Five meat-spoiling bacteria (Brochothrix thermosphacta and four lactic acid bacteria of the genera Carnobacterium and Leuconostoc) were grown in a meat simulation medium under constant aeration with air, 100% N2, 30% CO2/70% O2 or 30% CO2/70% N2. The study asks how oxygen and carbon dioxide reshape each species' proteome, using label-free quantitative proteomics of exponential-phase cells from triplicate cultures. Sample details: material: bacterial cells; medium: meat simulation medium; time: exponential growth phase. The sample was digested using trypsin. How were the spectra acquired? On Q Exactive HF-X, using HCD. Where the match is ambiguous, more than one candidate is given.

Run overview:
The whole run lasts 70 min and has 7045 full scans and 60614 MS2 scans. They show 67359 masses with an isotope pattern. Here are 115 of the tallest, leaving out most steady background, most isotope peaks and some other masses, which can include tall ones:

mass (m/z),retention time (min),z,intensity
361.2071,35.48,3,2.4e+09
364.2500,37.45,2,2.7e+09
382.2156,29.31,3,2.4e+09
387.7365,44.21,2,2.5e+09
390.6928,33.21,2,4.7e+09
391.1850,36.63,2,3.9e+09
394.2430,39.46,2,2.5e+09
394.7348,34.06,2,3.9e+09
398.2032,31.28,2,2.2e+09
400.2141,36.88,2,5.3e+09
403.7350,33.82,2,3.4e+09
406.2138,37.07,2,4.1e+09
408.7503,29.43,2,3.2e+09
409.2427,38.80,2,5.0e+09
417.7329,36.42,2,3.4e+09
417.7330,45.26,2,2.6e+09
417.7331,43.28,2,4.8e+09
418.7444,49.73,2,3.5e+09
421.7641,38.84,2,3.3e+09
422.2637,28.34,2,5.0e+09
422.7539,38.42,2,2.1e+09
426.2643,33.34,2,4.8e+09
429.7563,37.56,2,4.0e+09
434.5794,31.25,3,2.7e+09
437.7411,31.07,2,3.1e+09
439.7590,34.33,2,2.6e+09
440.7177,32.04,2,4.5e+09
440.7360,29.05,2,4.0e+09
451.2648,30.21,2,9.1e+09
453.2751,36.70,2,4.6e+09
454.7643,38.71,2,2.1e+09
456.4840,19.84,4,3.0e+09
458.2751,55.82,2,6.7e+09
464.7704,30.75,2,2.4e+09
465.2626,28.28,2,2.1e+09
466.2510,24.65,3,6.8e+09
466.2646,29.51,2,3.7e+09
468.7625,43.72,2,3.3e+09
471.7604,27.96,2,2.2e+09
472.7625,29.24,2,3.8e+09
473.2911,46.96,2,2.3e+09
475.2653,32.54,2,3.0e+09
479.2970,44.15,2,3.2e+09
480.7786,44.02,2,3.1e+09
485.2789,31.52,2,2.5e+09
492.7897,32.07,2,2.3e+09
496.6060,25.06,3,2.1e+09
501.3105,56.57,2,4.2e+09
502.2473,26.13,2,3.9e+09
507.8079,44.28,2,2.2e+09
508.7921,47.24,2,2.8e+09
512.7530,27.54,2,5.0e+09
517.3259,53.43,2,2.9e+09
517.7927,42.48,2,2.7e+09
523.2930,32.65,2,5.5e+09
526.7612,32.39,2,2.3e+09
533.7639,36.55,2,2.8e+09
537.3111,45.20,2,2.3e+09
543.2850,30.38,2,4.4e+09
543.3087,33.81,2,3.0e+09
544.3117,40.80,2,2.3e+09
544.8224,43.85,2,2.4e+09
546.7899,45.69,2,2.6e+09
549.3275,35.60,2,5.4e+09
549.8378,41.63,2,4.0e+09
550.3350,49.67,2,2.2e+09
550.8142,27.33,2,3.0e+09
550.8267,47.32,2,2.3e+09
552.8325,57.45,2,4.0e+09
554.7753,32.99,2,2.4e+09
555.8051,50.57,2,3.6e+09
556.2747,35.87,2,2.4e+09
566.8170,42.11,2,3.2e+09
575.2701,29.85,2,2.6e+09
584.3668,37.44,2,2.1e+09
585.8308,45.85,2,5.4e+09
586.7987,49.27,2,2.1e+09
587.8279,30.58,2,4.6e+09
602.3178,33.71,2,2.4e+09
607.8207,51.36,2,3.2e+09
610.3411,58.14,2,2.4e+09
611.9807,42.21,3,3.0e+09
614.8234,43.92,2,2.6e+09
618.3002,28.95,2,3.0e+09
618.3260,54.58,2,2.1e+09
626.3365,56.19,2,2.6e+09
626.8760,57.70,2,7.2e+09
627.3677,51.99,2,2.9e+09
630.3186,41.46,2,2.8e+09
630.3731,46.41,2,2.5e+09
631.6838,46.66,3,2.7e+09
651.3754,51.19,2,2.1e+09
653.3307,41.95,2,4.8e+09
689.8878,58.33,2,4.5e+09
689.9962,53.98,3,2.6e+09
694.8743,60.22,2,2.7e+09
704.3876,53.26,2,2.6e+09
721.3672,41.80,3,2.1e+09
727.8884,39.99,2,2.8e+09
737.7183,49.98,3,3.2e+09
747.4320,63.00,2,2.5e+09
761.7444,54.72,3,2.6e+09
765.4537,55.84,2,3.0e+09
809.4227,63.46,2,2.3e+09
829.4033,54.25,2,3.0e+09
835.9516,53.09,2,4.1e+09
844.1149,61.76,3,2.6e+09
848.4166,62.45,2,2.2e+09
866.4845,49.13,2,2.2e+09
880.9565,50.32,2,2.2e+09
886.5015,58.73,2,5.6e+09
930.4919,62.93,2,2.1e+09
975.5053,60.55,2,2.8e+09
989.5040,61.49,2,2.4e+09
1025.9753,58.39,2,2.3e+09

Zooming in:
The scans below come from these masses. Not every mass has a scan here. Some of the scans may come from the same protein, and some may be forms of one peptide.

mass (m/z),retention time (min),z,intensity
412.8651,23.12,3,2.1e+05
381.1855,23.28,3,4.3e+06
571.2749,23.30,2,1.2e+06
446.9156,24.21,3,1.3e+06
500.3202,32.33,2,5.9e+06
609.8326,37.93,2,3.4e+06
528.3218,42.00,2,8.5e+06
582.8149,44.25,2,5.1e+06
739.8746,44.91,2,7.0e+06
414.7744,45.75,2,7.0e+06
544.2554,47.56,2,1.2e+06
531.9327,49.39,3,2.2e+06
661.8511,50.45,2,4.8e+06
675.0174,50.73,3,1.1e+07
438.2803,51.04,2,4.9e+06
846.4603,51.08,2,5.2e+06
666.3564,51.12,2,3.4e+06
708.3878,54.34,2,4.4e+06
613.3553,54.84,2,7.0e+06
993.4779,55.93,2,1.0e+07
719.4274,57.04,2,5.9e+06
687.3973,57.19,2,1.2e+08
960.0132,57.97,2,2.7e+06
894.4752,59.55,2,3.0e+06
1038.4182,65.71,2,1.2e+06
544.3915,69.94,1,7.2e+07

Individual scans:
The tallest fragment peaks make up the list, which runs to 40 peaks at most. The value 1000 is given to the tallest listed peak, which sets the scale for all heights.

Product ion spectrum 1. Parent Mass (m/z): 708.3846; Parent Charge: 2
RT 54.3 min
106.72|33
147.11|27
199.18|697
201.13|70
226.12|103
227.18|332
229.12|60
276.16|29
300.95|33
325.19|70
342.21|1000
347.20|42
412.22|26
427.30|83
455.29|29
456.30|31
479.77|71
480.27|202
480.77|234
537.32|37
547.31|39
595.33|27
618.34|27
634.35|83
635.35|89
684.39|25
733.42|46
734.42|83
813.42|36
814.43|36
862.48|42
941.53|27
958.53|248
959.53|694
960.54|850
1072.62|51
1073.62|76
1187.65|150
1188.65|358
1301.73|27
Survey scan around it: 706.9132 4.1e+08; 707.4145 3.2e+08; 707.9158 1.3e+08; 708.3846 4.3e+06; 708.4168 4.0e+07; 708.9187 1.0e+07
Fragment assignments: 618.34 (y5)
Best hit: IEQWQIMLQAR - low
From: Carbon-nitrogen family hydrolase (KIJ12_03615, A0A9Q3XTZ7), if the peptide is right

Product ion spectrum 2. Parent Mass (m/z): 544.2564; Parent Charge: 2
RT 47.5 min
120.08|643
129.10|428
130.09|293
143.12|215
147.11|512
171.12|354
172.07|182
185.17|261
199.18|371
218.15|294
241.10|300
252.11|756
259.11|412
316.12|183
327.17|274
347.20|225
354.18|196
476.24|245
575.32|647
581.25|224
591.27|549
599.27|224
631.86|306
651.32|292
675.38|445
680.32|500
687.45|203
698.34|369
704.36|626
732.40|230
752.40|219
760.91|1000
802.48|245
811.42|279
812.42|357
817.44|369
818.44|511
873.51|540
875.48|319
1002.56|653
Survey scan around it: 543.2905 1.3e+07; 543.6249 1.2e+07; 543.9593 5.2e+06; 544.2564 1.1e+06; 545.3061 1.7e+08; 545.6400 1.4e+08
Fragment assignments: 651.32 (y5), 120.08 (immonium F)
Best hit: FGTMVDFDR - low
From: Alpha-glucosidase (KIJ12_07905, A0A9Q3XVY8), if the peptide is right

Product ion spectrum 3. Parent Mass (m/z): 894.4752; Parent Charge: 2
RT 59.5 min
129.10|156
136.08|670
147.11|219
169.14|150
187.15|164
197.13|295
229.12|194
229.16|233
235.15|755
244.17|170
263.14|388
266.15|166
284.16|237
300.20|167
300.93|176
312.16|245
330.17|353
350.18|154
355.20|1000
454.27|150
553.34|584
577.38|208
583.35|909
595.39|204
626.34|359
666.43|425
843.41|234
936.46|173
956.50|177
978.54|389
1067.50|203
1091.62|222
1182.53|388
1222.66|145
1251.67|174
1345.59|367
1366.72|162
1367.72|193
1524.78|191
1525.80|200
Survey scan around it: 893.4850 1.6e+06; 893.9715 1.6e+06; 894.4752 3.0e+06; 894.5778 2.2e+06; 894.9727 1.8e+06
Fragment assignments: 147.11 (y1 +K), 978.54 (y9), 1091.62 (y10 +I), 1222.66 (y11 +M), 1366.72 (y13 +GS), 1524.78 (y15 +SA), 263.14 (b2 +YV), 350.18 (b3 +S), 129.10 (y1-H2O), 300.20 (y3-NH3), 235.15 (a2), 136.08 (immonium Y), 1367.72 (y13 13C), 1525.80 (y15 13C)
Best hit: YVSAGSMINTFDLAGIK isolated at M+1 - high
From: Carbon-nitrogen family hydrolase (KIJ12_03615, A0A9Q3XTZ7)

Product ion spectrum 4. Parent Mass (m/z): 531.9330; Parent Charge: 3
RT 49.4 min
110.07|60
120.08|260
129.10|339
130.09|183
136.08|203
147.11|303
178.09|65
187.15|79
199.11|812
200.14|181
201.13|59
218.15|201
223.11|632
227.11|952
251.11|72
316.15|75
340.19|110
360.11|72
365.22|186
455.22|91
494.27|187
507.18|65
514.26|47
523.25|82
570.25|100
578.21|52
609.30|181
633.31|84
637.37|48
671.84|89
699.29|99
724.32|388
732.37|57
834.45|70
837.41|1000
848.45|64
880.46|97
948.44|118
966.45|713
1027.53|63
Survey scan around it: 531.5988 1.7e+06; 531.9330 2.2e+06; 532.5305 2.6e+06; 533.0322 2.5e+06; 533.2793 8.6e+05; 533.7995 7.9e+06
Fragment assignments: 147.11 (y1 +K), 637.37 (y5), 880.46 (y7 +NE), 1027.53 (y8 +F), 671.84 (y11 2+ +SDL), 251.11 (b2 +SY), 129.10 (y1-H2O), 130.09 (y1-NH3), 223.11 (a2), 316.15 (internal SDL), 120.08 (immonium F), 136.08 (immonium Y)
Best hit: SYSDLFNETFNKK isolated at M+1 - high
From: Beta-lactamase class C and other penicillin binding proteins (C122C_0960, A0A9Q3XUF8)

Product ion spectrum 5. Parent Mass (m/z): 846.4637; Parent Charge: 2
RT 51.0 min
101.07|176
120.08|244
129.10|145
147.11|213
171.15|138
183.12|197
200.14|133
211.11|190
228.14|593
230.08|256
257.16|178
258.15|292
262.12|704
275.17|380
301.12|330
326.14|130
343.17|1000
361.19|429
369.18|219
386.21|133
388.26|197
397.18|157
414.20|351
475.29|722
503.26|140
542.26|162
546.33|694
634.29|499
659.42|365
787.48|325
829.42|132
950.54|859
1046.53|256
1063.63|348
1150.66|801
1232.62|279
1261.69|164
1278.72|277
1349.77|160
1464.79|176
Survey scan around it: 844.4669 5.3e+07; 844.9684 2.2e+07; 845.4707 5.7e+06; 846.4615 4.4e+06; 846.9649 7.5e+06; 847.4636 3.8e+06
Fragment assignments: 147.11 (y1 +K), 275.17 (y2 +Q), 388.26 (y3 +I), 475.29 (y4 +S), 546.33 (y5 +A), 659.42 (y6 +I), 787.48 (y7 +Q), 950.54 (y8 +Y), 1063.63 (y9 +L), 1150.66 (y10 +S), 1278.72 (y11 +Q), 1349.77 (y12 +A), 1464.79 (y13 +D), 228.14 (b2 +LN), 343.17 (b3 +D), 414.20 (b4 +A), 542.26 (b5 +Q), 129.10 (y1-H2O), 257.16 (y2-H2O), 258.15 (y2-NH3), 1261.69 (y11-NH3), 211.11 (b2-NH3), 326.14 (b3-NH3), 397.18 (b4-NH3), 200.14 (a2), 386.21 (a4), 230.08 (internal ND), 301.12 (internal NDA), 101.07 (immonium Q)
Best hit: LNDAQSLYQIASIQK - very high
From: Beta-lactamase class C and other penicillin binding proteins (C122C_0960, A0A9Q3XUF8)
Likely interfering peptide: FNVVSVSELDVNNQK, charge 2, m/z 846.44; its peaks: 262.12 (b2), 361.19 (b3), 503.26 (y4), 1046.53 (y9), 1232.62 (y11)

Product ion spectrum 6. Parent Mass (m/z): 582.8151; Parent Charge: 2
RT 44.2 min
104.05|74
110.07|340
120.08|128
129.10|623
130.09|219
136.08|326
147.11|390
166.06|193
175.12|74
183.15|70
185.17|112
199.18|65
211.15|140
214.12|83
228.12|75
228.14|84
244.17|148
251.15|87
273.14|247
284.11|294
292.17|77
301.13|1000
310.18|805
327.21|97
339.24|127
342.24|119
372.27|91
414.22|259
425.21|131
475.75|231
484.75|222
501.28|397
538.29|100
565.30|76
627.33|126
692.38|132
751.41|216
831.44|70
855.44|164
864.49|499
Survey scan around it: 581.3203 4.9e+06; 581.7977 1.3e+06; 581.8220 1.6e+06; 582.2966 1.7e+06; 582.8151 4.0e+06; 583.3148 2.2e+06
Fragment assignments: 147.11 (y1 +K), 310.18 (y2 +Y), 425.21 (y3 +D), 538.29 (y4 +L), 751.41 (y6 +NV), 864.49 (y7 +L), 501.28 (y8 2+ +H), 301.13 (b2 +YH), 414.22 (b3 +L), 627.33 (b5 +NV), 855.44 (b7 +LD), 129.10 (y1-H2O), 130.09 (y1-NH3), 292.17 (y2-H2O), 273.14 (a2), 214.12 (internal NV), 228.14 (internal LN), 251.15 (internal HL), 327.21 (internal LNV), 110.07 (immonium H), 136.08 (immonium Y)
Best hit: YHLNVLDYK - very high
From: Beta-lactamase class C and other penicillin binding proteins (C122C_0960, A0A9Q3XUF8)

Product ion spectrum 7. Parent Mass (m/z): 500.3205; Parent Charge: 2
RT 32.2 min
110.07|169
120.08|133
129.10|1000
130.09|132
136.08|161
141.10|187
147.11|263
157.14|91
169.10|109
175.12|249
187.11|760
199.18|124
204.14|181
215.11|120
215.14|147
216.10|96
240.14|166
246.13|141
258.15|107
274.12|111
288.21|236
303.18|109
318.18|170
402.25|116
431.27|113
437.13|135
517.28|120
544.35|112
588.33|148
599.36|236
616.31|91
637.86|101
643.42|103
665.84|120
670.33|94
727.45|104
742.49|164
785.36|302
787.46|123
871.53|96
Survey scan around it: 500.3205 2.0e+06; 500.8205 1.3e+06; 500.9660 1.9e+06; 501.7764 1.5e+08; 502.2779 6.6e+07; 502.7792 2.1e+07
Fragment assignments: 147.11 (y1 +K), 431.27 (y4 +GNL), 544.35 (y5 +I), 787.46 (y7 +DK), 129.10 (y1-H2O), 130.09 (y1-NH3)
Best hit: IVDKIGNLK - high
From: Uncharacterized protein (CKN69_07430, A0A2R7ZQK5, Carnobacterium divergens)

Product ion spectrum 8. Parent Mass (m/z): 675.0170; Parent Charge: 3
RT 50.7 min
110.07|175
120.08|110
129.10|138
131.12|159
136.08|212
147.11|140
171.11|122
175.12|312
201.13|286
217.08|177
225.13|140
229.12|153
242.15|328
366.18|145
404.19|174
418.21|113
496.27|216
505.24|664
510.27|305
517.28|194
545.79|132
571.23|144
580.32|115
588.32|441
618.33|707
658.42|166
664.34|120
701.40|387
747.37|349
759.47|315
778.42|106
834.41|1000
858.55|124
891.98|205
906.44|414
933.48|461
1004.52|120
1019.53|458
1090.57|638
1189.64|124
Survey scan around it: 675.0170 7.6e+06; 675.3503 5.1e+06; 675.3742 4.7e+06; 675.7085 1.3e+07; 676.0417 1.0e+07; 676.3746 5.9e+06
Fragment assignments: 175.12 (y1 +R), 404.19 (y3 +ND), 505.24 (y4 +T), 618.33 (y5 +I), 747.37 (y6 +E), 834.41 (y7 +S), 933.48 (y8 +V), 1004.52 (y9 +A), 229.12 (b2 +DL), 580.32 (b5 +LTH), 906.44 (b8 +PDN), 1019.53 (b9 +L), 510.27 (b9 2+), 1090.57 (b10 +A), 545.79 (b10 2+), 1189.64 (b11 +V), 201.13 (a2), 171.11 (internal AV), 217.08 (internal SE), 110.07 (immonium H)
Best hit: DLLTHPDNLAVSEITNDR - very high
From: Magnesium transporter MgtE (mgtE, A0A9Q3SX42)

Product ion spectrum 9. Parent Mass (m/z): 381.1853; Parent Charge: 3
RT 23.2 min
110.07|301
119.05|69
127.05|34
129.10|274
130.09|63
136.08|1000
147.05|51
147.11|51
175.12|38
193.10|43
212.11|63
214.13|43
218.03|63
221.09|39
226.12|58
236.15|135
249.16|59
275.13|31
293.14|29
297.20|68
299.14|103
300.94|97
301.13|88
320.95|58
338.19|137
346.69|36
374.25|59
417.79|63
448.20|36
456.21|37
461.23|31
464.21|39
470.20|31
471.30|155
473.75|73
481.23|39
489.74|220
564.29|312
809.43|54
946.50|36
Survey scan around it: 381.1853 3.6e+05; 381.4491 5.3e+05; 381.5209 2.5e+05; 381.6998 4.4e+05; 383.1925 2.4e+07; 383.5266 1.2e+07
Fragment assignments: 175.12 (y1 +R), 338.19 (y2 +Y), 564.29 (y4 +PE), 346.69 (y5 2+ +K), 461.23 (y7 2+ +ND), 489.74 (y8 2+ +G), 221.09 (b2 +YG), 481.23 (y8-NH3 2+), 193.10 (a2), 136.08 (immonium Y)
Best hit: YGNDKPEYR - very high
From: Alpha-glucosidase (KIJ12_07905, A0A9Q3XVY8)
Likely interfering peptide: IYYHHSNHPGGLK, charge 4, m/z 381.45; its peaks: 147.11 (y1), 374.25 (y4), 471.30 (y5), 809.43 (y8), 946.50 (y9)

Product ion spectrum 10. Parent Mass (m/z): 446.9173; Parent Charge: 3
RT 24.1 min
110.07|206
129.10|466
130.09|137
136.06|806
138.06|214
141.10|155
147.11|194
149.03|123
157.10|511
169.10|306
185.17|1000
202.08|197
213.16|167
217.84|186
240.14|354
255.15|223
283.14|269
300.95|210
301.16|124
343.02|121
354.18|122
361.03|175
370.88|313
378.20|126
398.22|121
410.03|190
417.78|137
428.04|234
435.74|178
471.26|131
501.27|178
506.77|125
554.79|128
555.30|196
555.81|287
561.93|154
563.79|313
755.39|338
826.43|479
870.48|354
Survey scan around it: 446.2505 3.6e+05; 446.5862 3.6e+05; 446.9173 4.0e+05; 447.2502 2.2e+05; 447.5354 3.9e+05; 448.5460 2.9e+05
Fragment assignments: 147.11 (y1 +K), 398.22 (y3 +NH), 755.39 (y6 +TQQ), 378.20 (y6 2+), 826.43 (y7 +A), 506.77 (y9 2+ +SV), 563.79 (y11 2+ +GG), 213.16 (b2 +IV), 129.10 (y1-H2O), 130.09 (y1-NH3), 554.79 (y11-H2O 2+), 185.17 (a2), 202.08 (internal GGS), 283.14 (internal ATQ-H2O), 301.16 (internal ATQ), 110.07 (immonium H)
Best hit: IVGGSVATQQNHK - very high
From: Carbon-nitrogen family hydrolase (KIJ12_03615, A0A9Q3XTZ7)

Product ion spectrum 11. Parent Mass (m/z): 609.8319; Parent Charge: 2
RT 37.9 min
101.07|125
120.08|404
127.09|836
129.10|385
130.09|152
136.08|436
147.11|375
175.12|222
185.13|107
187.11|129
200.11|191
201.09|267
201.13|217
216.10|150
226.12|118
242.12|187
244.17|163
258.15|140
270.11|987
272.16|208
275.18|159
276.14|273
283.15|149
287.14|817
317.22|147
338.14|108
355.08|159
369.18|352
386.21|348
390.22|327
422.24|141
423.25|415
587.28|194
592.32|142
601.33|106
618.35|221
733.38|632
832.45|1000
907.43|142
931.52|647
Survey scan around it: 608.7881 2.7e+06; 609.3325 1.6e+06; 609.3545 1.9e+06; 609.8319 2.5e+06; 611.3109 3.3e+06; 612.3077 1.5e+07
Fragment assignments: no assignments
Best hit: not identified

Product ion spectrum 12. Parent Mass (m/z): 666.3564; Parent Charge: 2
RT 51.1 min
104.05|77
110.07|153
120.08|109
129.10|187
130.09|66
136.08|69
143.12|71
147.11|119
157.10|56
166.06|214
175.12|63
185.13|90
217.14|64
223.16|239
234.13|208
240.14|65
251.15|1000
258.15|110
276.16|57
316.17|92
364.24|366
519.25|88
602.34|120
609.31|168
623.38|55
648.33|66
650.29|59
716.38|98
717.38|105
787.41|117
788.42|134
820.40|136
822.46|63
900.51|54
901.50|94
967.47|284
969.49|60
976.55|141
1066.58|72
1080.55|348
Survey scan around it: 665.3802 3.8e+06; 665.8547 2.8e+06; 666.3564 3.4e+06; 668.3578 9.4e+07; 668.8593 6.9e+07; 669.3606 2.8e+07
Fragment assignments: 147.11 (y1 +K), 276.16 (y2 +E), 519.25 (y4 +NE), 650.29 (y5 +M), 820.40 (y7 +GL), 967.47 (y8 +F), 1080.55 (y9 +L), 609.31 (y10 2+ +H), 251.15 (b2 +LH), 364.24 (b3 +L), 129.10 (y1-H2O), 130.09 (y1-NH3), 258.15 (y2-H2O), 223.16 (a2), 104.05 (immonium M), 110.07 (immonium H), 120.08 (immonium F)
Best hit: LHLFGLMNEEK isolated at M+1 - very high
From: Carbon-nitrogen family hydrolase (KIJ12_03615, A0A9Q3XTZ7)

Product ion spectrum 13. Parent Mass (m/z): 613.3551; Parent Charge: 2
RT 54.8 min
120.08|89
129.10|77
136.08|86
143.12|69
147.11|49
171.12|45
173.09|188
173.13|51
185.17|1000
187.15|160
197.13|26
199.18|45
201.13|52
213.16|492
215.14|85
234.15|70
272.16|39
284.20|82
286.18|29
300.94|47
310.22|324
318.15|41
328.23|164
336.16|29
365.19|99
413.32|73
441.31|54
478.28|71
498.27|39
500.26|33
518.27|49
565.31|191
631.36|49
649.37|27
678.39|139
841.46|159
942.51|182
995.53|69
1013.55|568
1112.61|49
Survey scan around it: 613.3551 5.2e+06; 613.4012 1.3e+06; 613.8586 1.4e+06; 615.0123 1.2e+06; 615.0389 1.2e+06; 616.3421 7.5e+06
Fragment assignments: 147.11 (y1 +K), 234.15 (y2 +S), 365.19 (y3 +M), 478.28 (y4 +L), 565.31 (y5 +S), 678.39 (y6 +L), 841.46 (y7 +Y), 942.51 (y8 +T), 1013.55 (y9 +A), 1112.61 (y10 +V), 213.16 (b2 +LV), 284.20 (b3 +A), 129.10 (y1-H2O), 995.53 (y9-H2O), 498.27 (y9-H2O 2+), 185.17 (a2), 143.12 (internal VA-CO), 171.12 (internal VA), 173.09 (internal AT), 173.13 (internal LS-CO), 201.13 (internal LS), 272.16 (internal VAT), 318.15 (internal ATY-H2O), 336.16 (internal ATY), 136.08 (immonium Y)
Best hit: LVATYLSLMSK - very high
From: Magnesium transporter MgtE (mgtE, A0A9Q3SX42)

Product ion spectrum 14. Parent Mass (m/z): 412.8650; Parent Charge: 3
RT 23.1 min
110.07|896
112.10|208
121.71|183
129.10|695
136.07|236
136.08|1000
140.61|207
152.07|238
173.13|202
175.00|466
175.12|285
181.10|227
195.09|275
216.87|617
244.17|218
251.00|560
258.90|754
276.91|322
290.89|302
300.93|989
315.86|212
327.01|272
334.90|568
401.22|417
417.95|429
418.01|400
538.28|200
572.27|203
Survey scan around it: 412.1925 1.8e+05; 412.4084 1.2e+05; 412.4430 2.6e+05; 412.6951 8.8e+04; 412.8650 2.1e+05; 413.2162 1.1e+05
Fragment assignments: no assignments
Best hit: no reliable match

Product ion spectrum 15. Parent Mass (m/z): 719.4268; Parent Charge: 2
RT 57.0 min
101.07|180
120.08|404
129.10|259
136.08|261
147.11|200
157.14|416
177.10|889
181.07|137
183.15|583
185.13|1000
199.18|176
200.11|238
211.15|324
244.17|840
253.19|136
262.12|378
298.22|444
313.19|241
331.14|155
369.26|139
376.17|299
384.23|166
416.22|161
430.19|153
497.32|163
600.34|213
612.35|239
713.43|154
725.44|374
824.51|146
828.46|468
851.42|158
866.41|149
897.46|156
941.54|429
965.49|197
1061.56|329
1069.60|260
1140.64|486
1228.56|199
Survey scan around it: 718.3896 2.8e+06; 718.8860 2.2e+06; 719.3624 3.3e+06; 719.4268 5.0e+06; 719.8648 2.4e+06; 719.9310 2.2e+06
Fragment assignments: 147.11 (y1 +K), 244.17 (y2 +P), 416.22 (y4 +GD), 600.34 (y6 +AL), 713.43 (y7 +I), 828.46 (y8 +D), 941.54 (y9 +I), 1069.60 (y10 +Q), 1140.64 (y11 +A), 185.13 (b2 +IA), 298.22 (b3 +I), 369.26 (b4 +A), 497.32 (b5 +Q), 129.10 (y1-H2O), 157.14 (a2), 200.11 (internal AQ), 313.19 (internal IAQ), 384.23 (internal AIAQ), 101.07 (immonium Q)
Best hit: IAIAQIDIALGDPK - very high
From: Carbon-nitrogen family hydrolase (KIJ12_03615, A0A9Q3XTZ7)

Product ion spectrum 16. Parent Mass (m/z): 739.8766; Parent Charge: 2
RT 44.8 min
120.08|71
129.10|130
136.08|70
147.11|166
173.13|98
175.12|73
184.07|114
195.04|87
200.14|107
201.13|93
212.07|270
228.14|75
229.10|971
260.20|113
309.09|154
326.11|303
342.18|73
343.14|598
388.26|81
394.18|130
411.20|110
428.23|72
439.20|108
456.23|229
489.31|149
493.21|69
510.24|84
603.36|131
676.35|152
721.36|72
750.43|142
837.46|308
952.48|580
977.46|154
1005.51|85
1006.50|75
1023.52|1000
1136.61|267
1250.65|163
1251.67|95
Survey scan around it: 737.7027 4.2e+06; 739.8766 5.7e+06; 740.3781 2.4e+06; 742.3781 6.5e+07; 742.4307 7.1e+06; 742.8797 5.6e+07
Fragment assignments: 147.11 (y1 +K), 260.20 (y2 +L), 388.26 (y3 +Q), 489.31 (y4 +T), 603.36 (y5 +N), 750.43 (y6 +F), 837.46 (y7 +S), 952.48 (y8 +D), 1023.52 (y9 +A), 1136.61 (y10 +L), 1250.65 (y11 +N), 229.10 (b2 +NN), 343.14 (b3 +N), 456.23 (b4 +L), 129.10 (y1-H2O), 1005.51 (y9-H2O), 1006.50 (y9-NH3), 212.07 (b2-NH3), 326.11 (b3-NH3), 439.20 (b4-NH3), 510.24 (b5-NH3), 428.23 (a4), 200.14 (internal NL-CO), 228.14 (internal NL), 342.18 (internal NNL), 120.08 (immonium F)
Best hit: NNNLADSFNTQLK - very high
From: Beta-lactamase class C and other penicillin binding proteins (C122C_0960, A0A9Q3XUF8)

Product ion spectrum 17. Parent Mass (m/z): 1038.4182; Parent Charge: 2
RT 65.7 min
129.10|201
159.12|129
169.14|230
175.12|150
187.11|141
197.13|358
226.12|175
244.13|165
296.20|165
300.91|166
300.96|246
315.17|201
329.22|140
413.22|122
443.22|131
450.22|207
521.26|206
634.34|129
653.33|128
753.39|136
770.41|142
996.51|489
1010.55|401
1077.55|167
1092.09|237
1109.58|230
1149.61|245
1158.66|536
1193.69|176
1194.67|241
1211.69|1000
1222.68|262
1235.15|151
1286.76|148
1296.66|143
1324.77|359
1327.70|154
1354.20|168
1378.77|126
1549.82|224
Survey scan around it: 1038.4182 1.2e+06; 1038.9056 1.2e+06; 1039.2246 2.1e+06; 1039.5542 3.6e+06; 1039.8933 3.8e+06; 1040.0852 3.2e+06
Fragment assignments: no assignments
Best hit: none found

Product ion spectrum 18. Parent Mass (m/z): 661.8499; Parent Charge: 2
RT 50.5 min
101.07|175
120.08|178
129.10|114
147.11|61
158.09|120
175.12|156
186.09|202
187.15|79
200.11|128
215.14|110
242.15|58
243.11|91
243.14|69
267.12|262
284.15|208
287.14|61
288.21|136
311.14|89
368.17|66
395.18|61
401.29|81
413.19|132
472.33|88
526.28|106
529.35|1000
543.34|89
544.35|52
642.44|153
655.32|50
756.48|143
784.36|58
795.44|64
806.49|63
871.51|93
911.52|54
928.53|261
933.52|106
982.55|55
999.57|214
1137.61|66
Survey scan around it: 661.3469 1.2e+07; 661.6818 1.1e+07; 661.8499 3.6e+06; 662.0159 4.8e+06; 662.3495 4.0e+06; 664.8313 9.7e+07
Fragment assignments: 147.11 (y1 +K), 543.34 (y4 +PWL), 933.52 (y8), 1137.61 (y10 +GF), 186.09 (b2 +NA), 243.11 (b3 +G), 129.10 (y1-H2O), 158.09 (a2), 120.08 (immonium F)
Best hit: NAGFTTSTPWLK - high
From: Alpha-glucosidase (KIJ12_07905, A0A9Q3XVY8)

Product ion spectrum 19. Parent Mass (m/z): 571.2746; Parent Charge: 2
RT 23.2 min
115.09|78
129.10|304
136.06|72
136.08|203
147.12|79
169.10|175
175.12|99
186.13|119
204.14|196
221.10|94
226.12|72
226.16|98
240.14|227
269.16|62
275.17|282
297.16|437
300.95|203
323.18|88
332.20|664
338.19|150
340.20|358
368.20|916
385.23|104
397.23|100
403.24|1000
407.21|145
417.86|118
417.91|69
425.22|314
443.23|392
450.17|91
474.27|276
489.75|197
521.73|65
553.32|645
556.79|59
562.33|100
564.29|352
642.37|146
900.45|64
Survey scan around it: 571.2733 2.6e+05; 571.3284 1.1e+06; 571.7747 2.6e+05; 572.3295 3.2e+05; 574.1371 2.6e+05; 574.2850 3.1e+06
Same neutral mass as scan 9, in a different charge state and at about the same time. The peaks in common include scan 9's b2, y1, y2, y4 and y8 2+.
Fragment assignments: 175.12 (y1 +R), 338.19 (y2 +Y), 564.29 (y4 +PE), 489.75 (y8 2+), 221.10 (b2 +YG), 450.17 (b4 +ND), 136.08 (immonium Y)
Best hit: YGNDKPEYR - high
From: Alpha-glucosidase (KIJ12_07905, A0A9Q3XVY8)

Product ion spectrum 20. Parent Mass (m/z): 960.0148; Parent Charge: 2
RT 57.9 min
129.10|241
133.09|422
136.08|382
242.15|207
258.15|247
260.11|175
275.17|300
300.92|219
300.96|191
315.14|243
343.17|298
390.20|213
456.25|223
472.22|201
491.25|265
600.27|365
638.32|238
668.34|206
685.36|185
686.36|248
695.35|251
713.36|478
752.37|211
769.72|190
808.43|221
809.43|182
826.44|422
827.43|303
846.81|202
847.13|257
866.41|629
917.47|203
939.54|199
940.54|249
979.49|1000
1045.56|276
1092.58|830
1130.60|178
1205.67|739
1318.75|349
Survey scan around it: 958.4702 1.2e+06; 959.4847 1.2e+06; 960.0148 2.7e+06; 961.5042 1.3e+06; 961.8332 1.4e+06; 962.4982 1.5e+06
Fragment assignments: 275.17 (y2 +QK), 390.20 (y3 +D), 491.25 (y4 +T), 638.32 (y5 +F), 752.37 (y6 +N), 866.41 (y7 +N), 979.49 (y8 +I), 1092.58 (y9 +I), 1205.67 (y10 +L), 1318.75 (y11 +L), 343.17 (b4), 472.22 (b5 +E), 600.27 (b6 +Q), 713.36 (b7 +L), 826.44 (b8 +L), 939.54 (b9 +I), 129.10 (y1-H2O), 695.35 (b7-H2O), 808.43 (b8-H2O), 258.15 (a3), 685.36 (a7), 242.15 (internal QL), 315.14 (internal GEQ), 686.36 (a7 13C), 940.54 (b9 13C)
Best hit: LGDGEQLLIINNFTDQK isolated at M+1 - very high
From: Alpha-glucosidase (KIJ12_07905, A0A9Q3XVY8)

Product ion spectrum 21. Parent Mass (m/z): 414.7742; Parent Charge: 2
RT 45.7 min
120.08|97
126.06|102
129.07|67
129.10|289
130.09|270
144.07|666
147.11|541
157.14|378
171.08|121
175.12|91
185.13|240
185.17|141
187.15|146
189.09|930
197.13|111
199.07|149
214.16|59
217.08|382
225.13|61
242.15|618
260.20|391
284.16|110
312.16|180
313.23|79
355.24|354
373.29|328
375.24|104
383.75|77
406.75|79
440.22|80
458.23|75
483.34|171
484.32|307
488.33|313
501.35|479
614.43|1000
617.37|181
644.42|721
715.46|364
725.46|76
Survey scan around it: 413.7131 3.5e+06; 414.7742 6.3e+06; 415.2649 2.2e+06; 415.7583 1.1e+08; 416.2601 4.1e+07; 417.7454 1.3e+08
Fragment assignments: 175.12 (y1 +R), 375.24 (y3 +SL), 488.33 (y4 +I), 644.42 (y6 +GV), 715.46 (y7 +A), 185.13 (b2 +LA), 242.15 (b3 +G), 157.14 (a2), 214.16 (a3)
Best hit: LAGVISLR - very high
From: Magnesium transporter MgtE (mgtE, A0A9Q3SX42)

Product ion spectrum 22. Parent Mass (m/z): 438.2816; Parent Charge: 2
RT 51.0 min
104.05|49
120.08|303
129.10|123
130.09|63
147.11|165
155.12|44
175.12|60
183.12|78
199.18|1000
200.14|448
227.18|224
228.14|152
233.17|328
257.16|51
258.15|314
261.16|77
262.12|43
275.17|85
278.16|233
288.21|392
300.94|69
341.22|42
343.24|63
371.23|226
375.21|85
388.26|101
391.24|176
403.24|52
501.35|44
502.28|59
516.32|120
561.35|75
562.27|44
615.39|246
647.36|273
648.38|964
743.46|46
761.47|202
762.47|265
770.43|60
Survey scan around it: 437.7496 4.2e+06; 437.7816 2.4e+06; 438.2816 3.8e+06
Fragment assignments: 147.11 (y1 +K), 278.16 (y2 +M), 391.24 (y3 +L), 561.35 (y5 +GI), 648.38 (y6 +S), 761.47 (y7 +L), 227.18 (b2 +LL), 371.23 (b4 +SG), 129.10 (y1-H2O), 130.09 (y1-NH3), 743.46 (y7-H2O), 199.18 (a2), 343.24 (a4), 258.15 (internal LSG), 104.05 (immonium M), 762.47 (y7 13C)
Best hit: LLSGILMK isolated at M+1 - very high
From: Beta-lactamase class C and other penicillin binding proteins (C122C_0960, A0A9Q3XUF8)

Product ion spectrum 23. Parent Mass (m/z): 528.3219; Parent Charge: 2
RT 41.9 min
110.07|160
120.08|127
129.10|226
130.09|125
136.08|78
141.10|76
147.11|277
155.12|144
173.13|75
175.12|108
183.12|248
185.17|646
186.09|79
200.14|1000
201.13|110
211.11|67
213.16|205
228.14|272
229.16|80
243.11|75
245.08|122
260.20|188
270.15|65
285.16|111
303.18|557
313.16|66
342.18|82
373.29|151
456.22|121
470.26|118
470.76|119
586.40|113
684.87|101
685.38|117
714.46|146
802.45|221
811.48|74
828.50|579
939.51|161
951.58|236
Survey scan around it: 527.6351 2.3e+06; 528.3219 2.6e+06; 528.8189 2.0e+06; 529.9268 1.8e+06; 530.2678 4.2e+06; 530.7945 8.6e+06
Fragment assignments: 147.11 (y1 +K), 260.20 (y2 +L), 373.29 (y3 +L), 586.40 (y5 +NV), 714.46 (y6 +Q), 828.50 (y7 +N), 228.14 (b2 +NL), 342.18 (b3 +N), 129.10 (y1-H2O), 130.09 (y1-NH3), 811.48 (y7-NH3), 211.11 (b2-NH3), 200.14 (a2), 185.17 (internal VL-CO), 213.16 (internal VL), 243.11 (internal NQ), 456.22 (internal NQNV)
Best hit: NLNQNVLLK - very high
From: Beta-lactamase class C and other penicillin binding proteins (C122C_0960, A0A9Q3XUF8)

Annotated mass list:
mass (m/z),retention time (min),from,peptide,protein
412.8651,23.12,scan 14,not assigned,-
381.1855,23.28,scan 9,YGNDKPEYR,Alpha-glucosidase (A0A9Q3XVY8)
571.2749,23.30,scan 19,YGNDKPEYR,Alpha-glucosidase (A0A9Q3XVY8)
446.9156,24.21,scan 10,IVGGSVATQQNHK,Carbon-nitrogen family hydrolase (A0A9Q3XTZ7)
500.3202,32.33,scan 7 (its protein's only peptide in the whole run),IVDKIGNLK,Uncharacterized protein (A0A2R7ZQK5) (rests on one peptide)
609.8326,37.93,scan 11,not assigned,-
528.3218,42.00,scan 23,NLNQNVLLK,Beta-lactamase class C and other penicillin binding proteins (A0A9Q3XUF8)
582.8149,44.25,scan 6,YHLNVLDYK,Beta-lactamase class C and other penicillin binding proteins (A0A9Q3XUF8)
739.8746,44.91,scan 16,NNNLADSFNTQLK,Beta-lactamase class C and other penicillin binding proteins (A0A9Q3XUF8)
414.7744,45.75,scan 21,LAGVISLR,mgtE
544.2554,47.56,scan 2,FGTMVDFDR (uncertain),"Alpha-glucosidase (A0A9Q3XVY8), if the peptide is right"
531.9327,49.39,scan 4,SYSDLFNETFNKK isolated at M+1,Beta-lactamase class C and other penicillin binding proteins (A0A9Q3XUF8)
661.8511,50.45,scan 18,NAGFTTSTPWLK,Alpha-glucosidase (A0A9Q3XVY8)
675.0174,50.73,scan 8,DLLTHPDNLAVSEITNDR,mgtE
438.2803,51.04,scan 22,LLSGILMK isolated at M+1,Beta-lactamase class C and other penicillin binding proteins (A0A9Q3XUF8)
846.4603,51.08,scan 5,LNDAQSLYQIASIQK,Beta-lactamase class C and other penicillin binding proteins (A0A9Q3XUF8)
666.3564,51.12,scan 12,LHLFGLMNEEK isolated at M+1,Carbon-nitrogen family hydrolase (A0A9Q3XTZ7)
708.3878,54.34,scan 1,IEQWQIMLQAR (uncertain),"Carbon-nitrogen family hydrolase (A0A9Q3XTZ7), if the peptide is right"
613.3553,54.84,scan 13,LVATYLSLMSK,mgtE
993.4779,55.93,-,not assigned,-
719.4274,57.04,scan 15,IAIAQIDIALGDPK,Carbon-nitrogen family hydrolase (A0A9Q3XTZ7)
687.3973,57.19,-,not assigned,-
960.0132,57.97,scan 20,LGDGEQLLIINNFTDQK isolated at M+1,Alpha-glucosidase (A0A9Q3XVY8)
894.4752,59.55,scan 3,YVSAGSMINTFDLAGIK isolated at M+1,Carbon-nitrogen family hydrolase (A0A9Q3XTZ7)
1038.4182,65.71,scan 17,not assigned,-
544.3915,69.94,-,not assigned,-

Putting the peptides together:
- Scans 3, 10, 12 and 15: 4 peptides of Carbon-nitrogen family hydrolase (KIJ12_03615, A0A9Q3XTZ7). These scans cover residues 5-18, 80-92 and 113-140 of its 263 residues. Scan 1 may belong here too.
- Scans 4, 5, 6, 16, 22 and 23: 6 peptides of Beta-lactamase class C and other penicillin binding proteins (C122C_0960, A0A9Q3XUF8). These scans cover residues 63-84, 116-130, 217-224 and 229-250 of its 389 residues.
- Scans 8, 13 and 21: 3 peptides of Magnesium transporter MgtE (mgtE, A0A9Q3SX42). These scans cover residues 112-122 and 185-210 of its 454 residues.
- Scans 9, 18, 19 and 20: 3 peptides of Alpha-glucosidase (KIJ12_07905, A0A9Q3XVY8). These scans cover residues 343-351, 437-448 and 506-522 of its 558 residues. Scan 2 may belong here too.